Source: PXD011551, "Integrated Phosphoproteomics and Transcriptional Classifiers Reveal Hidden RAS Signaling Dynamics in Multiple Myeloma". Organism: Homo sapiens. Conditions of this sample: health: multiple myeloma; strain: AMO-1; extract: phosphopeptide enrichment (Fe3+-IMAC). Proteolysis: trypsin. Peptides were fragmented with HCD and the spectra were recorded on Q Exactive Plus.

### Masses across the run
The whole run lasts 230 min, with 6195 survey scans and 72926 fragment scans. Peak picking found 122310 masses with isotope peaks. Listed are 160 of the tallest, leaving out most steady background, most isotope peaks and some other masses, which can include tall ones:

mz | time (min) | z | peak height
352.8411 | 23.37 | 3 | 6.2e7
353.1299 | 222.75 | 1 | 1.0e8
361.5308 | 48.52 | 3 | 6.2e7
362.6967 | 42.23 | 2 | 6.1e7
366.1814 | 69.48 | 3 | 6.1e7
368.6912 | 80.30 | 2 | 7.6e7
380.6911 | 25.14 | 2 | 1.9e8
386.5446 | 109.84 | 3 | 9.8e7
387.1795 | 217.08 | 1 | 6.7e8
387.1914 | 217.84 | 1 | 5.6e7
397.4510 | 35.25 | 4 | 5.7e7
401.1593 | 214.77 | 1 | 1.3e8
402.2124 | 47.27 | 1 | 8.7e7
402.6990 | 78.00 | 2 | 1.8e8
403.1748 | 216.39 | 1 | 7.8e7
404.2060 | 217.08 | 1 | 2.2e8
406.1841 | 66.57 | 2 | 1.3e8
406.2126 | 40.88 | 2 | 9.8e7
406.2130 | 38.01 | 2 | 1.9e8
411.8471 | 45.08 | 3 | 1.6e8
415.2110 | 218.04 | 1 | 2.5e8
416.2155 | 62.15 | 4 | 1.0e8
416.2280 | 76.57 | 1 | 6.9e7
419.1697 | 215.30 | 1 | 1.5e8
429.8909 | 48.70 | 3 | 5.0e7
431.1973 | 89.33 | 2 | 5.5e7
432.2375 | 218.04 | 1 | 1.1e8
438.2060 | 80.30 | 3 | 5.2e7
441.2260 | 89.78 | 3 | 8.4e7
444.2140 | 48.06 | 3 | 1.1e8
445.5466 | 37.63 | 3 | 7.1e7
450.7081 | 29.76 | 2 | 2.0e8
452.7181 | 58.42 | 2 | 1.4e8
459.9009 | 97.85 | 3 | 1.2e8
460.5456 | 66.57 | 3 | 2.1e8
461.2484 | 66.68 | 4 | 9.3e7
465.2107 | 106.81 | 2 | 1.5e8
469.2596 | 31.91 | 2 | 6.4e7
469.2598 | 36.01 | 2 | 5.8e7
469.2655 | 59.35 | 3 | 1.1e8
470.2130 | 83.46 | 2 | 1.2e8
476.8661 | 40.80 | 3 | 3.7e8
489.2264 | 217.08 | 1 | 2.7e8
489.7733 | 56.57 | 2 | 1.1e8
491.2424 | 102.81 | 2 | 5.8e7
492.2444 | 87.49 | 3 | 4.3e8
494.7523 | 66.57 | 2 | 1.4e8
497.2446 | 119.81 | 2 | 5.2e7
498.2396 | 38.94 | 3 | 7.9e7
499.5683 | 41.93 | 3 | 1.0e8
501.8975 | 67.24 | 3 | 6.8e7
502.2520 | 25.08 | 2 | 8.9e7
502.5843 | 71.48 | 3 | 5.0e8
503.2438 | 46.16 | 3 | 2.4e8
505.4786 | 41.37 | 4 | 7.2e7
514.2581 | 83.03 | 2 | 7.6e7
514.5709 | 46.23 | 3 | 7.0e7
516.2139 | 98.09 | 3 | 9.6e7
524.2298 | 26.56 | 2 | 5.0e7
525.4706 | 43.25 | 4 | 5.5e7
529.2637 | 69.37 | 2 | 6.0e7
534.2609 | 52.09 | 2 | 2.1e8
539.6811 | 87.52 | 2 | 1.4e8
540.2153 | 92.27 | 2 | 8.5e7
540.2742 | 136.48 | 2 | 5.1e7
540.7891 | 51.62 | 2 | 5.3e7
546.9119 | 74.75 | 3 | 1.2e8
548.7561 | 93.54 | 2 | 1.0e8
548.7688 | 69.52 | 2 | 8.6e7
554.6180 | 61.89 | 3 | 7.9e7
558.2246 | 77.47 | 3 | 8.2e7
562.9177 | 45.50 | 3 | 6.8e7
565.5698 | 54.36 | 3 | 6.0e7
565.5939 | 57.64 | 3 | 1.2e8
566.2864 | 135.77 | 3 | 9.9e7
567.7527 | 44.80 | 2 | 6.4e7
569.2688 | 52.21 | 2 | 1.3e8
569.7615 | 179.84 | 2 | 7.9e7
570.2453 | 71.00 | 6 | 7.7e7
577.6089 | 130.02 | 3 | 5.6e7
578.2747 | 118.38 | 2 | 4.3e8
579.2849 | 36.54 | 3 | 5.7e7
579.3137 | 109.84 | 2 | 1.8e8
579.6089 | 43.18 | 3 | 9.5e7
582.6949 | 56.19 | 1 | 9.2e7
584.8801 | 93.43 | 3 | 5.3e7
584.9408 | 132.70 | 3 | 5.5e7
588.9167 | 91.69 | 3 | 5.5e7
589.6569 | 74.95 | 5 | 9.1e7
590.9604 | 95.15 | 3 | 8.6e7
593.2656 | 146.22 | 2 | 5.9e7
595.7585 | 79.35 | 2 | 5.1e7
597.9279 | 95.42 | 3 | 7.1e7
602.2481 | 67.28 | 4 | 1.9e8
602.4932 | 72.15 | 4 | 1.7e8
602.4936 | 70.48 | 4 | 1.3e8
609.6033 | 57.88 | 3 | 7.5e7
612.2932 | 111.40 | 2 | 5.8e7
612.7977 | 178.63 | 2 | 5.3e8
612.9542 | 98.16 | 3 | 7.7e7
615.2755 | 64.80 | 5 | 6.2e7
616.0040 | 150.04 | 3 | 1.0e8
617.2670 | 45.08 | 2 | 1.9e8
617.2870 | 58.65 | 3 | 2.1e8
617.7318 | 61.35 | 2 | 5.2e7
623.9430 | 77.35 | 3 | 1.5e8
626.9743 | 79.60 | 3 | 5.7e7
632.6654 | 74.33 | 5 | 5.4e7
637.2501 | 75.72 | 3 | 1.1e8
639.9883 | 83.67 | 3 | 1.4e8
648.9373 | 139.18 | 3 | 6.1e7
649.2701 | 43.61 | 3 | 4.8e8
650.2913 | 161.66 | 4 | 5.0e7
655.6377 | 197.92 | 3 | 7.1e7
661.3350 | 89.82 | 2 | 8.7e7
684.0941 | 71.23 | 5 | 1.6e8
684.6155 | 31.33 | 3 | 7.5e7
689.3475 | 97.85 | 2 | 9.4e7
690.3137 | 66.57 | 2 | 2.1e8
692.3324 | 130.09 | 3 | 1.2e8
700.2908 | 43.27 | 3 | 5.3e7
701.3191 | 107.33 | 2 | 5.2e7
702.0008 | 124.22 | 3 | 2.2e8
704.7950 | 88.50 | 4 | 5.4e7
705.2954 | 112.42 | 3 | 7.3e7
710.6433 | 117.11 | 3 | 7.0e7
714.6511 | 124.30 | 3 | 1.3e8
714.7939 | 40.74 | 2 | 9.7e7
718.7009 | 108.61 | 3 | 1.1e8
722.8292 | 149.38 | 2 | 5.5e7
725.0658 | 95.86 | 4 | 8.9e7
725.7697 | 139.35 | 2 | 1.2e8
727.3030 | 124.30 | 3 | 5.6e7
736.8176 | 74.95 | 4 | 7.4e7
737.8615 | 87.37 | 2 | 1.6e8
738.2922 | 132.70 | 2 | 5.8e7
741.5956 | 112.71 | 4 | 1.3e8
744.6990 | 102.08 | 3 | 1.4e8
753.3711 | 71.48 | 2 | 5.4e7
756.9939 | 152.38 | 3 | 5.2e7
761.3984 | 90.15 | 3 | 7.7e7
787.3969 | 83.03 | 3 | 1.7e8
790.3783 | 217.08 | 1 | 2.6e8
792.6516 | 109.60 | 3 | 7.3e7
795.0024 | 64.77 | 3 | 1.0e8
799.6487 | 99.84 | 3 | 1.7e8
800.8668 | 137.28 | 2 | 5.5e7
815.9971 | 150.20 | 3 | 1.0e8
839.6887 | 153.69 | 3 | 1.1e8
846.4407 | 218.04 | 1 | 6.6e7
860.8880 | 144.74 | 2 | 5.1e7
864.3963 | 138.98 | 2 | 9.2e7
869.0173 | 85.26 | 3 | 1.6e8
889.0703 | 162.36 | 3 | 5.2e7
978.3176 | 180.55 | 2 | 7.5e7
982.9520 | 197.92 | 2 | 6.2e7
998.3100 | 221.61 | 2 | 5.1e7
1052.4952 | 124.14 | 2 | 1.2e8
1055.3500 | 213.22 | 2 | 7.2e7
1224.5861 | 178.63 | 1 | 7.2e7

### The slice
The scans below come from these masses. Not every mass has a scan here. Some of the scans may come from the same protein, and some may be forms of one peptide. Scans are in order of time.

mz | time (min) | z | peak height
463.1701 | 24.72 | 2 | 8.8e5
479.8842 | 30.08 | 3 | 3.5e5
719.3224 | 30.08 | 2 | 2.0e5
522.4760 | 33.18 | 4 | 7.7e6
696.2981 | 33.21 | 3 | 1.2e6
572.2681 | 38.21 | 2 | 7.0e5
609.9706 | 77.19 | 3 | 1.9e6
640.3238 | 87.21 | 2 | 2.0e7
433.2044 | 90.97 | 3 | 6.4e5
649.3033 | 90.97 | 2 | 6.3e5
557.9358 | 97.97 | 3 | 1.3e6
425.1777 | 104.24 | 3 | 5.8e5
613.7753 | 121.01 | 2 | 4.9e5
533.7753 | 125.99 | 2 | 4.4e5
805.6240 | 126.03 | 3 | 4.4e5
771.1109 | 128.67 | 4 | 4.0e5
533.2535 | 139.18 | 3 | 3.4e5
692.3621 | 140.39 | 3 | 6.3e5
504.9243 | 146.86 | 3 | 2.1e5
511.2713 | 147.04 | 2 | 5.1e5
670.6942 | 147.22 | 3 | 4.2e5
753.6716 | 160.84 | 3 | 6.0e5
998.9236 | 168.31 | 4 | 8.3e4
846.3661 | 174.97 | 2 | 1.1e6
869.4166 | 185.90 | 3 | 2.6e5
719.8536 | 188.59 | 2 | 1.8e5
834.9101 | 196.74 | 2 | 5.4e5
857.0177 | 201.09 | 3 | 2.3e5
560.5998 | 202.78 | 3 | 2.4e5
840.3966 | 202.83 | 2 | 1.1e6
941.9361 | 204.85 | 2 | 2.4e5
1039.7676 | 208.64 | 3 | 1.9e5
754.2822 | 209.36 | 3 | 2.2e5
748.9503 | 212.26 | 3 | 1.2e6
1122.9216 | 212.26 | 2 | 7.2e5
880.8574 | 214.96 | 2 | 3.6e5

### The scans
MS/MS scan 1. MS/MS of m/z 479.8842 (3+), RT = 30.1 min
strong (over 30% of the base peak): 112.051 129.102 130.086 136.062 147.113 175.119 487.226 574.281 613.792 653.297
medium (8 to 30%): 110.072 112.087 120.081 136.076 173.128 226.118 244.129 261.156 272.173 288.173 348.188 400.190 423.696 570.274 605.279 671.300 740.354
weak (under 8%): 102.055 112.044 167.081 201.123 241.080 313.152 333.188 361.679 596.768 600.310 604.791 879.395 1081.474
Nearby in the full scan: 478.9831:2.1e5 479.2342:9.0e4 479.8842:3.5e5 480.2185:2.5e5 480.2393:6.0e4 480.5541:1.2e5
Peak annotations:
613.792	y11-H3PO4²⁺
129.102	y1-H2O
487.226	int. SQRD
147.113	y1
130.086	y1-NH3
574.281	y5
173.128	a2
348.188	y3
570.274	y10-H3PO4²⁺
740.354	y7-H3PO4
112.087	imm(R-NH3)
261.156	y2
244.129	y2-NH3
102.055	imm(E)
600.310	b5
201.123	b2
Matches:
#1 ISQRDPS[Phospho]PESNK | 99%

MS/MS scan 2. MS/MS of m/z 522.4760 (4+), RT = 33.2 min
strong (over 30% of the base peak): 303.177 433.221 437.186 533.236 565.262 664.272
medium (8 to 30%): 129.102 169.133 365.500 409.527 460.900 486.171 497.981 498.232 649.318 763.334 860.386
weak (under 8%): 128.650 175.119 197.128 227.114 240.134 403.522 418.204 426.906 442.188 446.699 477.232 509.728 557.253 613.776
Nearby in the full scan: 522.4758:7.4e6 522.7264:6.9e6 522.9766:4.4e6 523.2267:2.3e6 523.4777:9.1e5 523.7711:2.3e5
Peak annotations:
303.177	y2
565.262	b9-H3PO4²⁺
664.272	y5
437.186	b7-H3PO4²⁺
533.236	y4
169.133	int. PV-CO
498.232	precursor-H3PO4⁴⁺ M+1
497.981	precursor-H3PO4⁴⁺
860.386	y7
486.171	b7²⁺
763.334	y6
197.128	int. PV
175.119	y1
442.188	b10³⁺
418.204	y3
Matches:
#1 S[Phospho]RSC[Carbamidomethyl]REDQKPVMDDQR | 55%
#2 SRS[Phospho]C[Carbamidomethyl]REDQKPVMDDQR | 40%
The site of the modification is ambiguous.

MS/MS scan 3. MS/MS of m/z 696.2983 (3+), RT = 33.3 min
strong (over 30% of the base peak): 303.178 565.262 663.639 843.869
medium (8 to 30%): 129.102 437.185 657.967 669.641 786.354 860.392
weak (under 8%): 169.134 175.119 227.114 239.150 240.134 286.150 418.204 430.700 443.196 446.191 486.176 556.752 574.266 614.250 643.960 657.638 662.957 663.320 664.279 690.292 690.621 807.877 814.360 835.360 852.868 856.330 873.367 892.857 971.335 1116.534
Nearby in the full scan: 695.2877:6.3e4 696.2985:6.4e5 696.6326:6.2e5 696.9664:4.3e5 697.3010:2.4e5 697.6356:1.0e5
Peak annotations:
663.639	precursor-H3PO4³⁺
303.178	y2
843.869	b14-H3PO4²⁺
565.262	b9-H3PO4²⁺
437.185	b7-H3PO4²⁺
860.392	y7
786.354	b13-H3PO4²⁺
486.176	b7²⁺
175.119	y1
614.250	b9²⁺
430.700	y7²⁺
418.204	y3
690.621	precursor-NH3³⁺
873.367	b7-H3PO4
892.857	b14²⁺
227.114	b2-NH3
286.150	y2-NH3
971.335	b7
443.196	int. PVMD
663.320	b11-H3PO4²⁺
690.292	precursor-H2O³⁺
Matches:
#1 SRS[Phospho]C[Carbamidomethyl]REDQKPVMDDQR | 75%
#2 S[Phospho]RSC[Carbamidomethyl]REDQKPVMDDQR | 15%
The site of the modification is ambiguous.

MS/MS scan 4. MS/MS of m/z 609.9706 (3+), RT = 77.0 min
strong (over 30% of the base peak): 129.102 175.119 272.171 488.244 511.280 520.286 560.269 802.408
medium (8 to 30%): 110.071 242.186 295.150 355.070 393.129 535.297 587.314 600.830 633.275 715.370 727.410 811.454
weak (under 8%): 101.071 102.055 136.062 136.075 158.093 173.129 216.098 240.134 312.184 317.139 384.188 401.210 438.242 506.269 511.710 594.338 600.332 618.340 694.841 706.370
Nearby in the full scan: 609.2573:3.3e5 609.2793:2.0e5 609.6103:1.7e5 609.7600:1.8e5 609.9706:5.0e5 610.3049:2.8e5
Peak annotations:
175.119	y1
488.244	y4
802.408	y7
587.314	y5
715.370	y6
401.210	y3
101.071	imm(Q)
102.055	imm(E)
384.188	y3-NH3
158.093	y1-NH3
Matches:
#1 RKTSSVS[Phospho]SISQVSPER | 25%
#2 RKTSS[Phospho]VSSISQVSPER | 20%
#3 RKTS[Phospho]SVSSISQVSPER | 15%
#4 RKTSSVSS[Phospho]ISQVSPER | 15%
#5 another sequence or form | 25%
The site of the modification is ambiguous.

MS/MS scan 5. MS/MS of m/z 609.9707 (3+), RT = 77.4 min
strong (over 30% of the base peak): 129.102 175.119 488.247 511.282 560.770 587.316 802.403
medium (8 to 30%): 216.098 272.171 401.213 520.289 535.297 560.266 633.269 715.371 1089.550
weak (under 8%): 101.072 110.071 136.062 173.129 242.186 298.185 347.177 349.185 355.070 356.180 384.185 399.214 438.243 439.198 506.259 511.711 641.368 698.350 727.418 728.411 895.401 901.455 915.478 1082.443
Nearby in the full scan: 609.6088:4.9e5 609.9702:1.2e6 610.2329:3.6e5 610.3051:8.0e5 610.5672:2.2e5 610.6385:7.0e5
Peak annotations:
488.247	y4
802.403	y7
587.316	y5
175.119	y1
715.371	y6
401.213	y3
216.098	int. SQ
1089.550	y10
349.185	y6-H2O²⁺
895.401	b8-H2O
728.411	b7-H3PO4
384.185	y3-NH3
101.072	imm(Q)
641.368	b6-H3PO4
698.350	y6-NH3
915.478	y8
Matches:
#1 RKTS[Phospho]SVSSISQVSPER | 40%
#2 RKTSS[Phospho]VSSISQVSPER | 35%
#3 RKT[Phospho]SSVSSISQVSPER | 20%
The site of the modification is ambiguous.

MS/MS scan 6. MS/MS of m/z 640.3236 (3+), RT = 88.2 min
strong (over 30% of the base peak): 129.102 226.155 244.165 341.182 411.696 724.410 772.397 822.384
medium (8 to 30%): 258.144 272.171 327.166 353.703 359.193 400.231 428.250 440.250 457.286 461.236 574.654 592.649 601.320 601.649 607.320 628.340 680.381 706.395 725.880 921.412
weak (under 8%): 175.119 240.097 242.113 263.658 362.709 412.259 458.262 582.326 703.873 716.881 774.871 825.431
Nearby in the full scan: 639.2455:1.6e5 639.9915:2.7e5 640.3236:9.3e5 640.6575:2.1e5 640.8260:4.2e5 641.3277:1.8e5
Peak annotations:
226.155	y2-H2O
129.102	y1-H2O
244.165	y2
428.250	b4
725.880	y14-H3PO4²⁺
774.871	y14²⁺
412.259	y4
Matches:
#1 KIEGEIAT[Phospho]LKDNDPAPK | 70%
#2 another sequence or form | 30%

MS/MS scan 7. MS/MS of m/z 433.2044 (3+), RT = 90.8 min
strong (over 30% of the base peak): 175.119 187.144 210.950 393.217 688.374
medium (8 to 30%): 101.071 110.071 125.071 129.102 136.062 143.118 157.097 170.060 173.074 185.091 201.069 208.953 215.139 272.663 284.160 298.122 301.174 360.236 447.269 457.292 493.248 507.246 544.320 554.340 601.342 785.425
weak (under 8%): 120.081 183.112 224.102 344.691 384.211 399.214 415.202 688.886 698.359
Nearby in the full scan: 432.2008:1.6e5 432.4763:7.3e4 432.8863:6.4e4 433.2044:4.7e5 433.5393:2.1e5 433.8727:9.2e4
Peak annotations:
187.144	a2
393.217	y8²⁺
688.374	y7
175.119	y1
785.425	y8
447.269	y4
601.342	y6
493.248	y10-H3PO4²⁺
544.320	y5
284.160	b3-H3PO4
272.663	y5²⁺
215.139	b2
185.091	int. PS
360.236	y3
157.097	int. PS-CO
301.174	y6²⁺
384.211	y8-H2O²⁺
344.691	y7²⁺
415.202	b4-H3PO4
Matches:
#1 TLS[Phospho]MPSGPSGKR | 99%

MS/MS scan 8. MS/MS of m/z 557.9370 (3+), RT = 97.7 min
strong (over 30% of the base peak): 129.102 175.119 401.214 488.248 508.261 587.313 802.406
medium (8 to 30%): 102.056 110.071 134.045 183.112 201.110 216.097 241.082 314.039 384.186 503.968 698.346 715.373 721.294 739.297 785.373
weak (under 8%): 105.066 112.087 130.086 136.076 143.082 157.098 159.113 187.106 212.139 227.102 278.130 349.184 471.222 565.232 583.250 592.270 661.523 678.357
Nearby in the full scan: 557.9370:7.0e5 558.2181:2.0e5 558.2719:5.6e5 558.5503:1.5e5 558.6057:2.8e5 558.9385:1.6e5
Peak annotations:
488.248	y4
587.313	y5
175.119	y1
401.214	y3
802.406	y7
216.097	int. SQ
715.373	y6
739.297	b7-H2O
102.056	imm(E)
384.186	y3-NH3
201.110	y3²⁺
698.346	y6-NH3
785.373	y7-NH3
565.232	b5-H2O
583.250	b5
212.139	b2-H2O
112.087	imm(R-NH3)
159.113	int. SV-CO
471.222	y4-NH3
187.106	int. SV
227.102	int. PE
349.184	y6-H2O²⁺
Matches:
#1 KTS[Phospho]SVSSISQVSPER | 50%
#2 KT[Phospho]SSVSSISQVSPER | 25%
#3 KTSS[Phospho]VSSISQVSPER | 20%
The site of the modification is ambiguous.

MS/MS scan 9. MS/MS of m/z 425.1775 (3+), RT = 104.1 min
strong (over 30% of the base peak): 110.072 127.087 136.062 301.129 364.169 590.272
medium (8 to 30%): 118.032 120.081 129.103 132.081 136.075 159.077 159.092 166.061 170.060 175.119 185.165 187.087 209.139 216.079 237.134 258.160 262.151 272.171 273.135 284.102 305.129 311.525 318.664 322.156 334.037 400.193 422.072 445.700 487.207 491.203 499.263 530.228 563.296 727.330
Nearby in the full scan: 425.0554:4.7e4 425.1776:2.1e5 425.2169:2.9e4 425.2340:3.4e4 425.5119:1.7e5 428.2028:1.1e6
Peak annotations:
364.169	y6-H3PO4²⁺
110.072	imm(H)
590.272	y5-H3PO4
175.119	y1
491.203	y4-H3PO4
159.092	imm(W)
727.330	y6-H3PO4
262.151	y2
445.700	y7-H3PO4²⁺
136.075	imm(Y)
258.160	a2
487.207	int. WYH
Matches:
#1 VWYHVC[Carbamidomethyl]S[Phospho]SR | 95%

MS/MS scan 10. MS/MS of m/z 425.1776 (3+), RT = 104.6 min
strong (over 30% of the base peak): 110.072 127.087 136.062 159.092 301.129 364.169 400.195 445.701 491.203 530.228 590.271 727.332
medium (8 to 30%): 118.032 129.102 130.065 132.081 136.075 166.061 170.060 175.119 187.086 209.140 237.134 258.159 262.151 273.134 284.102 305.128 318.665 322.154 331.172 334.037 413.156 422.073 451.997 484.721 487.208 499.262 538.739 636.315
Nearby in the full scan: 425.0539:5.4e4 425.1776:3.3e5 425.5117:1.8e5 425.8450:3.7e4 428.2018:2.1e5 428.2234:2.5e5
Peak annotations:
364.169	y6-H3PO4²⁺
590.271	y5-H3PO4
301.129	int. YH
110.072	imm(H)
400.195	int. YHV
491.203	y4-H3PO4
727.332	y6-H3PO4
445.701	y7-H3PO4²⁺
159.092	imm(W)
262.151	y2
487.208	int. WYH
175.119	y1
538.739	y8-H3PO4²⁺
209.140	int. HV-CO
273.134	int. YH-CO
258.159	a2
237.134	int. HV
413.156	y6²⁺
136.075	imm(Y)
331.172	y3-H3PO4
Matches:
#1 VWYHVC[Carbamidomethyl]S[Phospho]SR | 95%
#2 VWYHVC[Carbamidomethyl]SS[Phospho]R | 5%
The site of the modification is ambiguous.

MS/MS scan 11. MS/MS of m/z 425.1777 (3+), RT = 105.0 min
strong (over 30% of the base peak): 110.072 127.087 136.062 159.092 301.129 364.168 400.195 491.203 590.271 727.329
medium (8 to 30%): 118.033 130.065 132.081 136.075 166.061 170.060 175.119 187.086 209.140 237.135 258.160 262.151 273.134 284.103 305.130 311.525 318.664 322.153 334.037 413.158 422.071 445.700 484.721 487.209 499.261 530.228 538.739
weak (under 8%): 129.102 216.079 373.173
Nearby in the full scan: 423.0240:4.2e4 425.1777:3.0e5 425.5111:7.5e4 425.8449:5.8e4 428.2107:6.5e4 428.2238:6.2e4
Same precursor as scan 10 and at about the same time. Shared peaks include scan 10's y1, y2 and y6²⁺.
Peak annotations:
364.168	y6-H3PO4²⁺
590.271	y5-H3PO4
110.072	imm(H)
301.129	int. YH
491.203	y4-H3PO4
400.195	int. YHV
727.329	y6-H3PO4
159.092	imm(W)
445.700	y7-H3PO4²⁺
262.151	y2
487.209	int. WYH
258.160	a2
175.119	y1
413.158	y6²⁺
209.140	int. HV-CO
538.739	y8-H3PO4²⁺
273.134	int. YH-CO
237.135	int. HV
136.075	imm(Y)
Matches:
#1 VWYHVC[Carbamidomethyl]S[Phospho]SR | 90%

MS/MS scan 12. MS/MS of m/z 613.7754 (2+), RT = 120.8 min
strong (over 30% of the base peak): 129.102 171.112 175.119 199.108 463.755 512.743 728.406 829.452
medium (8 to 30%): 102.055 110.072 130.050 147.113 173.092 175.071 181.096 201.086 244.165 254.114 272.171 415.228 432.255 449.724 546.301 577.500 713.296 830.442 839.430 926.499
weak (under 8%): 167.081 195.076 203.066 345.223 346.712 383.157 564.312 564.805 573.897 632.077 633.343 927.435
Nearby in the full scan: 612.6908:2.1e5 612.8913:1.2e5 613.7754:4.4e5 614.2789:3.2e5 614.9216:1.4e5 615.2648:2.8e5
Peak annotations:
728.406	y7-H3PO4
463.755	y9-H3PO4²⁺
829.452	y8-H3PO4
199.108	int. PT
512.743	y9²⁺
171.112	int. GI
175.119	y1
181.096	int. PT-H2O
926.499	y9-H3PO4
175.071	a2
546.301	y5
713.296	y6
432.255	y4
415.228	y4-NH3
927.435	y8
383.157	b4-H2O
345.223	y3
203.066	b2
Matches:
#1 DSPTLS[Phospho]NSGIR | 99%

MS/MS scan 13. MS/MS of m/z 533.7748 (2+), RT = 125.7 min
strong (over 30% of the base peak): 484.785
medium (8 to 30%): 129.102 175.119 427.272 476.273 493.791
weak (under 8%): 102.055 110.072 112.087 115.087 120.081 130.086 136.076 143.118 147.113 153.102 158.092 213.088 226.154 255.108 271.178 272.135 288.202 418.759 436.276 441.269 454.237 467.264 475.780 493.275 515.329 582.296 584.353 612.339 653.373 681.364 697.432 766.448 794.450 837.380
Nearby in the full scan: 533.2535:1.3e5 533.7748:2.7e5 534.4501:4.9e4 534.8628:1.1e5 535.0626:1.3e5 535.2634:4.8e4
Peak annotations:
484.785	precursor-H3PO4²⁺
427.272	y7-H3PO4²⁺
175.119	y1
255.108	b2-NH3
697.432	y6-H3PO4
158.092	y1-NH3
584.353	y5-H3PO4
272.135	b2
112.087	imm(R-NH3)
681.364	b6-H3PO4
794.450	b7-H3PO4
582.296	b5-H3PO4
515.329	y4
288.202	y2
271.178	y2-NH3
454.237	b4-H3PO4
467.264	y7-H2O²⁺
Matches:
#1 DRLS[Phospho]QVLR | 99%

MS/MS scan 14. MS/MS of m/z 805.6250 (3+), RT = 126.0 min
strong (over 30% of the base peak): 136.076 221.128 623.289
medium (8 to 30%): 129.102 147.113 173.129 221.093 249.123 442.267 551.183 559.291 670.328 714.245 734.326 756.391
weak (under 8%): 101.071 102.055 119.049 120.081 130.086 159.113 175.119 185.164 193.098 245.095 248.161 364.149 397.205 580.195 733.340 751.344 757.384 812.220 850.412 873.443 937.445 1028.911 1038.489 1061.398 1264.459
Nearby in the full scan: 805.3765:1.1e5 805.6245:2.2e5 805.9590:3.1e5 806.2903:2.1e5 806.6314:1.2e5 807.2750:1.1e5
Peak annotations:
136.076	imm(Y)
623.289	y5
129.102	y1-H2O
559.291	y5-CH4SO
734.326	y6-NH3
221.093	b2
147.113	y1
714.245	b7-H3PO4
193.098	a2
937.445	y8
248.161	y2
751.344	y6
130.086	y1-NH3
873.443	y8-CH4SO
101.071	imm(Q)
245.095	int. PM[Oxidation]
1038.489	y9
102.055	imm(E)
812.220	b7
733.340	y6-H2O
850.412	y7
Matches:
#1 YGGDS[Phospho]DHPS[Phospho]DGETSVQPM[Oxidation]MTK | 55%
#2 YGGDS[Phospho]DHPS[Phospho]DGETSVQPMM[Oxidation]TK | 35%
#3 another sequence or form | 10%
The site of the modification is ambiguous.

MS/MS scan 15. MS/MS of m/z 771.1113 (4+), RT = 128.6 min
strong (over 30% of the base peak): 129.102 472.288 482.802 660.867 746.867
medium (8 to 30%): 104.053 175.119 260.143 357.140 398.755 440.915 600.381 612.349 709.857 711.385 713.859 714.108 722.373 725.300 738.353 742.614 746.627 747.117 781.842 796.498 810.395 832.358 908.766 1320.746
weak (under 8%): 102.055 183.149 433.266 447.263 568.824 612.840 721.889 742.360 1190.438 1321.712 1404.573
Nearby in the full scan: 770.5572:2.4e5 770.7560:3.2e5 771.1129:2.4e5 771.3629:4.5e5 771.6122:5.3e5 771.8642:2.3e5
Peak annotations:
660.867	y13-H3PO4²⁺
472.288	y4
482.802	y9-H3PO4²⁺
725.300	b12²⁺
357.140	int. PSGD
175.119	y1
709.857	y13²⁺
711.385	y14-H3PO4²⁺
398.755	y7²⁺
104.053	imm(M)
796.498	y7
832.358	b14²⁺
738.353	y26⁴⁺
781.842	b13²⁺
260.143	b2
600.381	y5
433.266	y8-H3PO4²⁺
568.824	y11-H3PO4²⁺
102.055	imm(E)
Matches:
#1 MKDNEEREQSSDLTPSGDVS[Phospho]PVKPLSR | 90%

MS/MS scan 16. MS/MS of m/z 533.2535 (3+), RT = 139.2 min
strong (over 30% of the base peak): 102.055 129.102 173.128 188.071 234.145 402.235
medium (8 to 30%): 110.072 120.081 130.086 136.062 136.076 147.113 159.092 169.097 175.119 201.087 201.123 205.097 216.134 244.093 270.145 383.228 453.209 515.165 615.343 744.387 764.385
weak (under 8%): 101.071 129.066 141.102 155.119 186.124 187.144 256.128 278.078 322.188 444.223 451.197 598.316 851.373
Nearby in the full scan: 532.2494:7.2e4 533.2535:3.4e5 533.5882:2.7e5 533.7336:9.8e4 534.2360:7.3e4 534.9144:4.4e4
Peak annotations:
402.235	y4
173.128	a2
129.102	y1-H2O
234.145	y2
102.055	imm(E)
744.387	y7
147.113	y1
270.145	b3-H3PO4
383.228	b4-H3PO4
201.123	b2
615.343	y6
130.086	y1-NH3
244.093	int. EN
216.134	y2-H2O
169.097	int. PA
201.087	int. AE
101.071	imm(Q)
256.128	int. PAS
598.316	b6-H3PO4
141.102	int. PA-CO
Matches:
#1 SIS[Phospho]LSQSAENVPASK | 50%
#2 SISLSQS[Phospho]AENVPASK | 30%
#3 SISLS[Phospho]QSAENVPASK | 20%
The site of the modification is ambiguous.

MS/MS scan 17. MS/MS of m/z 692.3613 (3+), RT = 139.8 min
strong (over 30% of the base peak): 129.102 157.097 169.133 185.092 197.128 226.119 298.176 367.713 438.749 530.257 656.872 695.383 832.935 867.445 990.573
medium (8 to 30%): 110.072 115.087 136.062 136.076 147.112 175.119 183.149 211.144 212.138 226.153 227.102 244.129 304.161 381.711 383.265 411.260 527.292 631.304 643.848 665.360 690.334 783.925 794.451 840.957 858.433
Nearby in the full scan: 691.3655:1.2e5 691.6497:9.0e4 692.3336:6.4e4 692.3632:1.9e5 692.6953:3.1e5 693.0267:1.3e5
Peak annotations:
695.383	y6
129.102	y1-H2O
990.573	y9
298.176	b3
226.119	int. PQ
656.872	y12²⁺
185.092	b2
157.097	a2
169.133	int. PV-CO
438.749	y8-NH3²⁺
197.128	int. PV
244.129	y2-H2O
794.451	y7
110.072	imm(H)
783.925	y16-H3PO4²⁺
211.144	int. PL
411.260	b4
527.292	y4
665.360	b8-H3PO4
147.112	y1
383.265	a4
183.149	int. PL-CO
Matches:
#1 SPLLAGGS[Phospho]PPQPVVPAHKDK | 90%

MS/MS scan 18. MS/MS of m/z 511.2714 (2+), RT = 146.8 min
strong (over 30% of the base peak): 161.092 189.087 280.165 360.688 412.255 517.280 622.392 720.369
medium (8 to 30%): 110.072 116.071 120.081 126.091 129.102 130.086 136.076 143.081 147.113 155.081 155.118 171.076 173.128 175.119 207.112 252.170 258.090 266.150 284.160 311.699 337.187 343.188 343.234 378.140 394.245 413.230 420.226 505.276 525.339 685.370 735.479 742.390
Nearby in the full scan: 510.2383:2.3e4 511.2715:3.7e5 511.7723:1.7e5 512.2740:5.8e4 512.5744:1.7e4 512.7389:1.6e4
Peak annotations:
622.392	y6-H3PO4
412.255	y4-H3PO4
720.369	y6
189.087	b2
161.092	a2
360.688	y6²⁺
147.113	y1
284.160	b3-H2O
129.102	y1-H2O
171.076	b2-H2O
343.234	y3
130.086	y1-NH3
311.699	y6-H3PO4²⁺
525.339	y5-H3PO4
735.479	y7-H3PO4
378.140	int. PLS[Phospho]
Matches:
#1 TSLPLS[Phospho]PVK | 99%

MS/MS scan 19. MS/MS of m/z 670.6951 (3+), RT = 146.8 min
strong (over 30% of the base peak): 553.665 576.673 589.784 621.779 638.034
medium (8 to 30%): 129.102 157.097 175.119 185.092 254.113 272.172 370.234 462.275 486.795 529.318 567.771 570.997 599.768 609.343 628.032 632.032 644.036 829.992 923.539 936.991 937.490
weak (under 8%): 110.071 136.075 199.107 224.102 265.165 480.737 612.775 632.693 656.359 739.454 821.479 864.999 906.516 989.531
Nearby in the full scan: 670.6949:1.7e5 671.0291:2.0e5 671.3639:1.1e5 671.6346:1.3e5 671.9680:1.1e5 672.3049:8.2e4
Peak annotations:
638.034	precursor-H3PO4³⁺
553.665	y15³⁺
462.275	y8²⁺
175.119	y1
923.539	y8
254.113	b3-H3PO4
829.992	y15²⁺
370.234	y6²⁺
529.318	y4
185.092	b2
157.097	a2
265.165	y4²⁺
906.516	y8-NH3
739.454	y6
199.107	int. PT
821.479	y15-NH3²⁺
Matches:
#1 SPS[Phospho]PLRGNVVPSPLPTRR | 85%
#2 another sequence or form | 15%

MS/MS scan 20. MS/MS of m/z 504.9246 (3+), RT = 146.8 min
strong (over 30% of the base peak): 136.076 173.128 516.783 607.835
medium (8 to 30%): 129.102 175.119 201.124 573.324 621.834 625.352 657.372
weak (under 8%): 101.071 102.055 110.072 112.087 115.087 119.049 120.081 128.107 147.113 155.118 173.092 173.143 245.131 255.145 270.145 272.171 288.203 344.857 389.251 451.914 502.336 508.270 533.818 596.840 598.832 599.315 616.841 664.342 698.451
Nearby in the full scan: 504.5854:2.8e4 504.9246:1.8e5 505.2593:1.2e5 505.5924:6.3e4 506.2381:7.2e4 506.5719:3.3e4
Peak annotations:
136.076	imm(Y)
625.352	y12-H3PO4²⁺
175.119	y1
533.818	y9²⁺
502.336	y4
596.840	y11-H3PO4²⁺
698.451	y6
112.087	imm(R-NH3)
288.203	y2
389.251	y3
Matches:
#1 YGGS[Phospho]PRDPVLTLR via the M+2 peak | 65%
#2 another sequence or form | 35%

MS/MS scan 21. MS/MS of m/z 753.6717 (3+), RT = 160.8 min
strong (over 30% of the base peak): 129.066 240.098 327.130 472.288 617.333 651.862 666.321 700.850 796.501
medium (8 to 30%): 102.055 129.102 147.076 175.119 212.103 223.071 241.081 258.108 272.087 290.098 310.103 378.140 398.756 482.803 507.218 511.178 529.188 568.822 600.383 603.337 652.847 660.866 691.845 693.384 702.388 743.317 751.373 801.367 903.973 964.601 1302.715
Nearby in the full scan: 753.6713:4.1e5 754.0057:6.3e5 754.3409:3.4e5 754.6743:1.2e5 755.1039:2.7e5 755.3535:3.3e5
Relative to scan 15, this peptide measures about 822.42 Da lighter. Shared peaks include that scan's y1, y4, y5, y7 and y7²⁺.
Peak annotations:
472.288	y4
240.098	b2-H2O
700.850	y13-H2O²⁺
327.130	b3-H2O
796.501	y7
258.108	b2
290.098	int. SSD
482.803	y9-H3PO4²⁺
529.188	b5-H2O
102.055	a1
241.081	b2-NH3
600.383	y5
175.119	y1
272.087	int. SSD-H2O
751.373	y14-H3PO4²⁺
660.866	y13-H3PO4²⁺
743.317	b7-H3PO4
398.756	y7²⁺
964.601	y9-H3PO4
568.822	y11-H3PO4²⁺
Matches:
#1 EQSSDLT[Phospho]PSGDVS[Phospho]PVKPLSR | 55%
#2 EQSSDLTPS[Phospho]GDVS[Phospho]PVKPLSR | 30%
The site of the modification is ambiguous.

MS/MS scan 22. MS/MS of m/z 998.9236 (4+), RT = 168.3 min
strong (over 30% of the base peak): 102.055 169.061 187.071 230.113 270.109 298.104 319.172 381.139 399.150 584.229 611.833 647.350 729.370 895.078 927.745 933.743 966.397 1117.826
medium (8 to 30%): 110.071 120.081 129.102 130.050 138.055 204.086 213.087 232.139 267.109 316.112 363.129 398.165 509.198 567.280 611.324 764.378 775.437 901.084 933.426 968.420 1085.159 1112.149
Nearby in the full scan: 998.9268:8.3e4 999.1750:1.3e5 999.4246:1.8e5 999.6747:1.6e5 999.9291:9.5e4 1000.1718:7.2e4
Peak annotations:
729.370	y13²⁺
102.055	a1
584.229	b6-H2O
319.172	y3
298.104	b3-H2O
169.061	b2-H2O
399.150	b4-H2O
647.350	y6
230.113	int. TQ
187.071	b2
775.437	y7
232.139	y2
120.081	imm(F)
567.280	y10²⁺
110.071	imm(H)
267.109	int. EH
968.420	y17-H3PO4²⁺
316.112	b3
Matches:
#1 EGETQGVAFEHESPADFQNS[Phospho]QS[Phospho]PVQDQDKSQLSGR | 40%
#2 EGETQGVAFEHES[Phospho]PADFQNSQS[Phospho]PVQDQDKSQLSGR | 35%
#3 EGETQGVAFEHES[Phospho]PADFQNS[Phospho]QSPVQDQDKSQLSGR | 15%
#4 another sequence or form | 10%
The site of the modification is ambiguous.

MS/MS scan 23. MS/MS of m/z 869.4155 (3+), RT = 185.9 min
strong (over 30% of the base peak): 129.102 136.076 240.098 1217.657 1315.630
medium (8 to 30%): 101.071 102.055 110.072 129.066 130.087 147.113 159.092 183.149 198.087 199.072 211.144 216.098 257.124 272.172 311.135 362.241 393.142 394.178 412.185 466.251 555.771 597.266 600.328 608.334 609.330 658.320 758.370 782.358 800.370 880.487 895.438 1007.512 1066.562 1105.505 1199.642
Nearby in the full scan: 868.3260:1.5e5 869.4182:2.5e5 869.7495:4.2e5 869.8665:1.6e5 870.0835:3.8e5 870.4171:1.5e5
Peak annotations:
136.076	imm(Y)
129.102	y1-H2O
240.098	b2-NH3
1217.657	y12-H3PO4
1315.630	y12
183.149	int. PL-CO
658.320	y12²⁺
147.113	y1
159.092	imm(W)
311.135	b3-NH3
216.098	int. NT
782.358	b7-H2O
257.124	b2
211.144	int. PL
198.087	int. NT-H2O
609.330	y12-H3PO4²⁺
1105.505	y10
597.266	b6-NH3
895.438	b8-H2O
130.087	y1-NH3
362.241	y3
1007.512	y10-H3PO4
101.071	a1
800.370	b7
412.185	b4-NH3
Matches:
#1 QQATQGWINTYPLSSGMS[Phospho]TISKK | 40%
#2 QQATQGWINTYPLSS[Phospho]GMSTISKK | 20%
#3 QQATQGWINTYPLSSGMST[Phospho]ISKK | 15%
#4 QQATQGWINTYPLS[Phospho]SGMSTISKK | 10%
#5 another sequence or form | 15%
The site of the modification is ambiguous.

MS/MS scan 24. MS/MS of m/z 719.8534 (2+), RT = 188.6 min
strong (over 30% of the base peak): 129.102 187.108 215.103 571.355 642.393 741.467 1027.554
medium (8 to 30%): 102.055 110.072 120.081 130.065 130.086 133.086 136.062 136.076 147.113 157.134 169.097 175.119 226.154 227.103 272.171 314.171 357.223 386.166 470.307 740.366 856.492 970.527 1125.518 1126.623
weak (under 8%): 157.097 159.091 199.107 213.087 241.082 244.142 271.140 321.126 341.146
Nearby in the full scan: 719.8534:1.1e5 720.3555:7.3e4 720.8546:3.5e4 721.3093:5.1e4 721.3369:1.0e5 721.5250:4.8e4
Peak annotations:
187.108	a2
215.103	b2
1027.554	y10-H3PO4
642.393	y6-H3PO4
129.102	int. VG-CO
571.355	y5-H3PO4
741.467	y7-H3PO4
357.223	y3-H3PO4
856.492	y8-H3PO4
175.119	y1
386.166	int. VGND
970.527	y9-H3PO4
740.366	y6
470.307	y4-H3PO4
1126.623	y11-H3PO4
314.171	b3
1125.518	y10
244.142	y2-H3PO4
271.140	int. VGN
157.097	int. VG
Matches:
#1 DVVGNDVATILS[Phospho]R | 99%

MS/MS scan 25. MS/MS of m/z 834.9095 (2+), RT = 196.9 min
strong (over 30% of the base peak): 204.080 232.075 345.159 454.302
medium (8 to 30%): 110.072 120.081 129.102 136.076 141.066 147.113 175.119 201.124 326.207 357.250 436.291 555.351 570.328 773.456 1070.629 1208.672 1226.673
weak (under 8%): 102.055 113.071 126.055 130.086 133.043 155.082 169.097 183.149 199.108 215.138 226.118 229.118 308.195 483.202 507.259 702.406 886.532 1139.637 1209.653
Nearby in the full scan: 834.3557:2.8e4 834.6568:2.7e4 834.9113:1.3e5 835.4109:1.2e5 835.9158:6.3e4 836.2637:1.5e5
Peak annotations:
454.302	y4
232.075	b2
345.159	b3
204.080	a2
1070.629	y10
129.102	y1-H2O
555.351	y5
120.081	imm(F)
773.456	y7
1226.673	y12-H3PO4
201.124	int. LS
357.250	y3
570.328	y11-H3PO4²⁺
147.113	y1
436.291	y4-H2O
133.043	a1
1139.637	y11-H3PO4
886.532	y8
130.086	y1-NH3
199.108	int. TP
308.195	int. PPI
Matches:
#1 C[Carbamidomethyl]ALSS[Phospho]PSLAFTPPIK | 98%

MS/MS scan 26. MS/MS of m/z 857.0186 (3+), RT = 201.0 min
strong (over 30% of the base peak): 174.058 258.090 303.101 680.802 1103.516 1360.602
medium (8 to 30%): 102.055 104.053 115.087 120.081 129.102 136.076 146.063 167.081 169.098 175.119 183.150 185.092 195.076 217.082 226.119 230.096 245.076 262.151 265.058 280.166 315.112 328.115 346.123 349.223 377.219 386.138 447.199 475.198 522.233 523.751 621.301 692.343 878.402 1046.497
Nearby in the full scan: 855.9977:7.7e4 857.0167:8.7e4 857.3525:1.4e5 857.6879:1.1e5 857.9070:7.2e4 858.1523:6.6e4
Peak annotations:
680.802	y13²⁺
1360.602	y13
1103.516	y11
174.058	b1
258.090	int. PC[Carbamidomethyl]
303.101	b2
102.055	imm(E)
878.402	y8
262.151	y2
1046.497	y10
146.063	a1
692.343	y6
167.081	int. PS-H2O
522.233	y4
346.123	int. ETD
230.096	int. PC[Carbamidomethyl]-CO
245.076	int. DE
226.119	int. GPA
104.053	imm(M)
185.092	int. PS
175.119	y1
315.112	int. PC[Carbamidomethyl]G
621.301	y5
328.115	int. ETD-H2O
523.751	y10²⁺
217.082	int. TD
265.058	int. S[Phospho]P
169.098	int. PA
386.138	b3-H2O
Matches:
#1 [Acetyl]-METDES[Phospho]PSPLPC[Carbamidomethyl]GPAGEAVMESR | 50%
#2 [Acetyl]-METDESPS[Phospho]PLPC[Carbamidomethyl]GPAGEAVMESR | 45%
The site of the modification is ambiguous.

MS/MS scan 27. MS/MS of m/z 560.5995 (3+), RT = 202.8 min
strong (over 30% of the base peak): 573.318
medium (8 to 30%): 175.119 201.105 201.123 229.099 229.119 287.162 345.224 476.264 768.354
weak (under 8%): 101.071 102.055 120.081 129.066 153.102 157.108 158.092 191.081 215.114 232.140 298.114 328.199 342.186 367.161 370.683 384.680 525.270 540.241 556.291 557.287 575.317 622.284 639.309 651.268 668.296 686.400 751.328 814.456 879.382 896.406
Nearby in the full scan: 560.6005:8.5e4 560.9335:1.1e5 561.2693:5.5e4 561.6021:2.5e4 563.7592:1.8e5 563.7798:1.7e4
Peak annotations:
573.318	y5
201.123	a2
287.162	y5²⁺
345.224	y3
476.264	y4
229.119	b2
175.119	y1
201.105	int. PM-CO
229.099	int. PM
768.354	b7-H3PO4
686.400	y6
639.309	b6-H3PO4
102.055	imm(E)
232.140	y2
101.071	imm(Q)
896.406	b8-H3PO4
556.291	y5-NH3
215.114	y2-NH3
328.199	y3-NH3
814.456	y7
525.270	b5-H3PO4
158.092	y1-NH3
342.186	int. LPM
157.108	y1-H2O
Matches:
#1 DLIS[Phospho]NNEQLPMLGR | 99%

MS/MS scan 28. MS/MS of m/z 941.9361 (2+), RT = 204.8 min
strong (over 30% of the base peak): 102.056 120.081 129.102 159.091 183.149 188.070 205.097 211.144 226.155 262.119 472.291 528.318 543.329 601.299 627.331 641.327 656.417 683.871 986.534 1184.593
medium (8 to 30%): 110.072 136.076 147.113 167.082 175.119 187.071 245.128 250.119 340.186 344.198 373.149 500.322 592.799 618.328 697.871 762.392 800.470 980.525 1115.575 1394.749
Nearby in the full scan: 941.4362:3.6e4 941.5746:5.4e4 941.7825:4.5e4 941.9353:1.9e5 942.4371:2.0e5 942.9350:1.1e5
Peak annotations:
205.097	y1
641.327	b13-H3PO4²⁺
262.119	y2
159.091	imm(W)
1184.593	b12-H3PO4
656.417	b6
472.291	b4
226.155	b2
986.534	b10
183.149	int. PL-CO
102.056	imm(E)
211.144	int. PL
601.299	y5
120.081	imm(F)
528.318	int. PFVAL
543.329	b5
762.392	b15-H3PO4²⁺
344.198	int. PFV
1115.575	b11
340.186	int. PLE
245.128	int. PF
592.799	b12-H3PO4²⁺
697.871	b14-H3PO4²⁺
373.149	y3-H2O
800.470	b8
187.071	int. GE
Matches:
#1 KPFVALGSGEES[Phospho]PLEGW | 99%

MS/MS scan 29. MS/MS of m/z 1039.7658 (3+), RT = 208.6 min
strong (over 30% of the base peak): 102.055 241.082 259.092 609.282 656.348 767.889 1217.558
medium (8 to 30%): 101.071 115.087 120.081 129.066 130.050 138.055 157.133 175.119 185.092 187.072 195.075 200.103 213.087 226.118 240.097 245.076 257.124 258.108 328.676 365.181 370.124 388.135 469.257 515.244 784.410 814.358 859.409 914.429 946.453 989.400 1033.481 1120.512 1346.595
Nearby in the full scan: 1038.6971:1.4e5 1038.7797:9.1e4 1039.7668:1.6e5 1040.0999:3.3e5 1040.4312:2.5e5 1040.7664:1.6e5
Peak annotations:
1217.558	y11
609.282	y11²⁺
102.055	imm(E)
120.081	imm(F)
175.119	y1
859.409	y7
101.071	imm(Q)
814.358	b9-H3PO4
1033.481	y9
946.453	y8
1120.512	y10
1346.595	y12
515.244	b6
157.133	a2
469.257	y3
Matches:
#1 AIGSGESET[Phospho]PPST[Phospho]PTAQEPSSSGGFEFFR | 35%
#2 AIGSGESET[Phospho]PPS[Phospho]TPTAQEPSSSGGFEFFR | 15%
#3 AIGSGES[Phospho]ETPPST[Phospho]PTAQEPSSSGGFEFFR | 10%
#4 AIGSGESET[Phospho]PPSTPT[Phospho]AQEPSSSGGFEFFR | 10%
#5 another sequence or form | 30%
The site of the modification is ambiguous.

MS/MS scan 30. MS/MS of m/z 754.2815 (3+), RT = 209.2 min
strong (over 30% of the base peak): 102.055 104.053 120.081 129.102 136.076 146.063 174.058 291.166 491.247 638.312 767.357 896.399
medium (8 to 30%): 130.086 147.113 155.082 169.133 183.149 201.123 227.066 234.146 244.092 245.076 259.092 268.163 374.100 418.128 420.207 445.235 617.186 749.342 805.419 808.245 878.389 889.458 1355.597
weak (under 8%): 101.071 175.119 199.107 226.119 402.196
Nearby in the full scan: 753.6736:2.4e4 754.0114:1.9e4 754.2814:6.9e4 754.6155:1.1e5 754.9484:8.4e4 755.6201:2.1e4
Peak annotations:
120.081	imm(F)
146.063	a1
896.399	y8
174.058	b1
767.357	y7
102.055	imm(E)
104.053	imm(M)
291.166	y3
136.076	imm(Y)
638.312	y6
491.247	y5
129.102	y1-H2O
420.207	y4
147.113	y1
878.389	y8-H2O
808.245	b6
245.076	int. ED
1355.597	y12-H3PO4
749.342	y7-H2O
227.066	int. ED-H2O
130.086	y1-NH3
244.092	int. NE
259.092	int. EE
418.128	b3
234.146	y2
402.196	y4-H2O
Matches:
#1 [Acetyl]-MEDM[Oxidation]NEYS[Phospho]NIEEFAEGSK | 95%

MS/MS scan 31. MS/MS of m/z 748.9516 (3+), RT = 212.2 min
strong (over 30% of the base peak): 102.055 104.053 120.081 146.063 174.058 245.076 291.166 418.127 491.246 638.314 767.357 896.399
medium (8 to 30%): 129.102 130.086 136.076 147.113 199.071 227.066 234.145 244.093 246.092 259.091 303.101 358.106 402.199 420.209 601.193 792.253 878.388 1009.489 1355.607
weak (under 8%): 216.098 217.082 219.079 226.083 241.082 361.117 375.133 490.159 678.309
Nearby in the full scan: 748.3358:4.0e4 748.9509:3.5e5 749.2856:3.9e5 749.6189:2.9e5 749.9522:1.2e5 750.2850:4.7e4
Compared with scan 30, this peptide measures about 15.99 Da lighter. Recurring here: that scan's y1, y2, y3, y4, y5, y6, y7 and y8. Shifted by that mass: scan 30's b6 to 792.253.
Peak annotations:
146.063	a1
174.058	b1
104.053	imm(M)
896.399	y8
291.166	y3
102.055	imm(E)
245.076	int. ED
767.357	y7
491.246	y5
638.314	y6
120.081	imm(F)
418.127	b3
420.209	y4
136.076	imm(Y)
227.066	int. ED-H2O
147.113	y1
129.102	y1-H2O
878.388	y8-H2O
303.101	b2
244.093	int. NE
1355.607	y12-H3PO4
402.199	y4-H2O
234.145	y2
259.091	int. EE
792.253	b6
246.092	int. MN
1009.489	y9
130.086	y1-NH3
216.098	int. NE-CO
490.159	int. EDMN
226.083	int. NE-H2O
217.082	int. ED-CO
375.133	int. MNE
361.117	int. DMN
678.309	y12-H3PO4²⁺
241.082	int. EE-H2O
Matches:
#1 [Acetyl]-MEDMNEYS[Phospho]NIEEFAEGSK | 98%

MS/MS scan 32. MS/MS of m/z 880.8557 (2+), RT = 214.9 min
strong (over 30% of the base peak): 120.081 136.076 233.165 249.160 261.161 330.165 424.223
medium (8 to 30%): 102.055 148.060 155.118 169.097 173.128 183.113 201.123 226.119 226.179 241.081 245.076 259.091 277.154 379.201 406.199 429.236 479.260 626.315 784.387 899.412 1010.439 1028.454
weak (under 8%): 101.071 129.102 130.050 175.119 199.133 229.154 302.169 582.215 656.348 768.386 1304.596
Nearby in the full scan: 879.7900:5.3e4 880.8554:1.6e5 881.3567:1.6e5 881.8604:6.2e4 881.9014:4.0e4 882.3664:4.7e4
Peak annotations:
233.165	a2
261.161	b2
424.223	b3
120.081	imm(F)
136.076	imm(Y)
330.165	y3-H3PO4
249.160	int. IY-CO
148.060	y1
277.154	int. IY
102.055	imm(E)
429.236	y4-H3PO4
406.199	int. YLE
245.076	int. ED
130.050	y1-H2O
Matches:
#1 FIYLEDGTGS[Phospho]AVS[Phospho]LE | 45%
#2 FIYLEDGT[Phospho]GSAVS[Phospho]LE | 40%
The site of the modification is ambiguous.

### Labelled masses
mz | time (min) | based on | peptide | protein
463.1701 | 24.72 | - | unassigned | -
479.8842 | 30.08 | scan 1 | ISQRDPS[Phospho]PESNK | PHC3
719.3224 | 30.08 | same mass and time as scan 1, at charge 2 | ISQRDPS[Phospho]PESNK | PHC3
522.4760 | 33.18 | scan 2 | S[Phospho]RSC[Carbamidomethyl]REDQKPVMDDQR (site uncertain) | CD74
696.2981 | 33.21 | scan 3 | SRS[Phospho]C[Carbamidomethyl]REDQKPVMDDQR (site uncertain) | CD74
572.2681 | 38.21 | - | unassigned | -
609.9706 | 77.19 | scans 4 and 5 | RKTS[Phospho]SVSSISQVSPER (site uncertain) | PI4KA
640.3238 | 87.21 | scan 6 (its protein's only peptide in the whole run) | KIEGEIAT[Phospho]LKDNDPAPK (uncertain) | FHAD1, if the peptide is right (rests on one peptide)
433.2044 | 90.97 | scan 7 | TLS[Phospho]MPSGPSGKR | RIC1
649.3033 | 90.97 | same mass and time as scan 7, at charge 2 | TLS[Phospho]MPSGPSGKR | RIC1
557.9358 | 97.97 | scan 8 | KTS[Phospho]SVSSISQVSPER (site uncertain) | PI4KA
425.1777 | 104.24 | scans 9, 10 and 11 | VWYHVC[Carbamidomethyl]S[Phospho]SR | DDX1
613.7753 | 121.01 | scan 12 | DSPTLS[Phospho]NSGIR | ATP13A1
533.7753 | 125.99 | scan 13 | DRLS[Phospho]QVLR | ATP13A1
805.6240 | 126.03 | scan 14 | YGGDS[Phospho]DHPS[Phospho]DGETSVQPM[Oxidation]MTK (site uncertain) | DGCR8
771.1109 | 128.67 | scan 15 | MKDNEEREQSSDLTPSGDVS[Phospho]PVKPLSR | DGCR8
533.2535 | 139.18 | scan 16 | SIS[Phospho]LSQSAENVPASK (site uncertain) | RIC1
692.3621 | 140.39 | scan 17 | SPLLAGGS[Phospho]PPQPVVPAHKDK | NUP35
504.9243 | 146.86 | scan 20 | YGGS[Phospho]PRDPVLTLR via the M+2 peak (uncertain) | ANKLE2, if the peptide is right
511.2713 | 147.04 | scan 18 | TSLPLS[Phospho]PVK | ANKLE2
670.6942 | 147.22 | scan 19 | SPS[Phospho]PLRGNVVPSPLPTRR | CARHSP1
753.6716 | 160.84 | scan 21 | EQSSDLT[Phospho]PSGDVS[Phospho]PVKPLSR (site uncertain) | DGCR8
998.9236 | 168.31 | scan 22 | EGETQGVAFEHESPADFQNS[Phospho]QS[Phospho]PVQDQDKSQLSGR (site uncertain) | RBM6
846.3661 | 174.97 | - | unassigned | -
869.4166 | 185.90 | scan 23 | QQATQGWINTYPLSSGMS[Phospho]TISKK (site uncertain) | PI4KA
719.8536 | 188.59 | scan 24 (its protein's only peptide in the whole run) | DVVGNDVATILS[Phospho]R | WASF2 (rests on one peptide)
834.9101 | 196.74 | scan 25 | C[Carbamidomethyl]ALSS[Phospho]PSLAFTPPIK | NUP35
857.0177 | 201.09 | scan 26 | [Acetyl]-METDES[Phospho]PSPLPC[Carbamidomethyl]GPAGEAVMESR (site uncertain) | DGCR8
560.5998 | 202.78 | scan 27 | DLIS[Phospho]NNEQLPMLGR | CD74
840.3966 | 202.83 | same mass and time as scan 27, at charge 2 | DLIS[Phospho]NNEQLPMLGR | CD74
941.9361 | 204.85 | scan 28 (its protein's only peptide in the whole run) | KPFVALGSGEES[Phospho]PLEGW | DUS2 (rests on one peptide)
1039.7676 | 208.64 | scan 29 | AIGSGESET[Phospho]PPST[Phospho]PTAQEPSSSGGFEFFR (only a guess) | RIC1, if the peptide is right
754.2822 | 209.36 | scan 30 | [Acetyl]-MEDM[Oxidation]NEYS[Phospho]NIEEFAEGSK | HNRNPDL
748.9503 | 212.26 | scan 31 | [Acetyl]-MEDMNEYS[Phospho]NIEEFAEGSK | HNRNPDL
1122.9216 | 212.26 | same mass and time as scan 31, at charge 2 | [Acetyl]-MEDMNEYS[Phospho]NIEEFAEGSK | HNRNPDL
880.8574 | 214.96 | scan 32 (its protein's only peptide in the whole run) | FIYLEDGTGS[Phospho]AVS[Phospho]LE (site uncertain) | TNFRSF10A (rests on one peptide)

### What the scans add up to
- Scans 2, 3 and 27: 2 peptides of HLA class II histocompatibility antigen gamma chain (CD74, P04233). These scans cover residues 6-35 of its 296 residues.
- Scans 5, 8 and 23: 3 peptides of Phosphatidylinositol 4-kinase alpha (PI4KA, P42356). These scans cover residues 253-268 and 1446-1468 of its 2102 residues. Scan 4 may belong here too.
- Scans 7 and 16: 2 peptides of Guanine nucleotide exchange factor subunit RIC1 (RIC1, Q4ADV7). These scans cover residues 1015-1029 and 1035-1046 of its 1423 residues. Scan 29 may belong here too.
- Scans 12 and 13: 2 peptides of Endoplasmic reticulum transmembrane helix translocase (ATP13A1, Q9HD20). These scans cover residues 898-908 and 932-939 of its 1204 residues.
- Scans 14, 15, 21 and 26: 4 peptides of Microprocessor complex subunit DGCR8 (DGCR8, Q8WYQ5). These scans cover residues 1-23, 267-287 and 358-384 of its 773 residues.
- Scans 17 and 25: 2 peptides of Nucleoporin NUP35 (NUP35, Q8NFH5). These scans cover residues 66-85 and 255-269 of its 326 residues.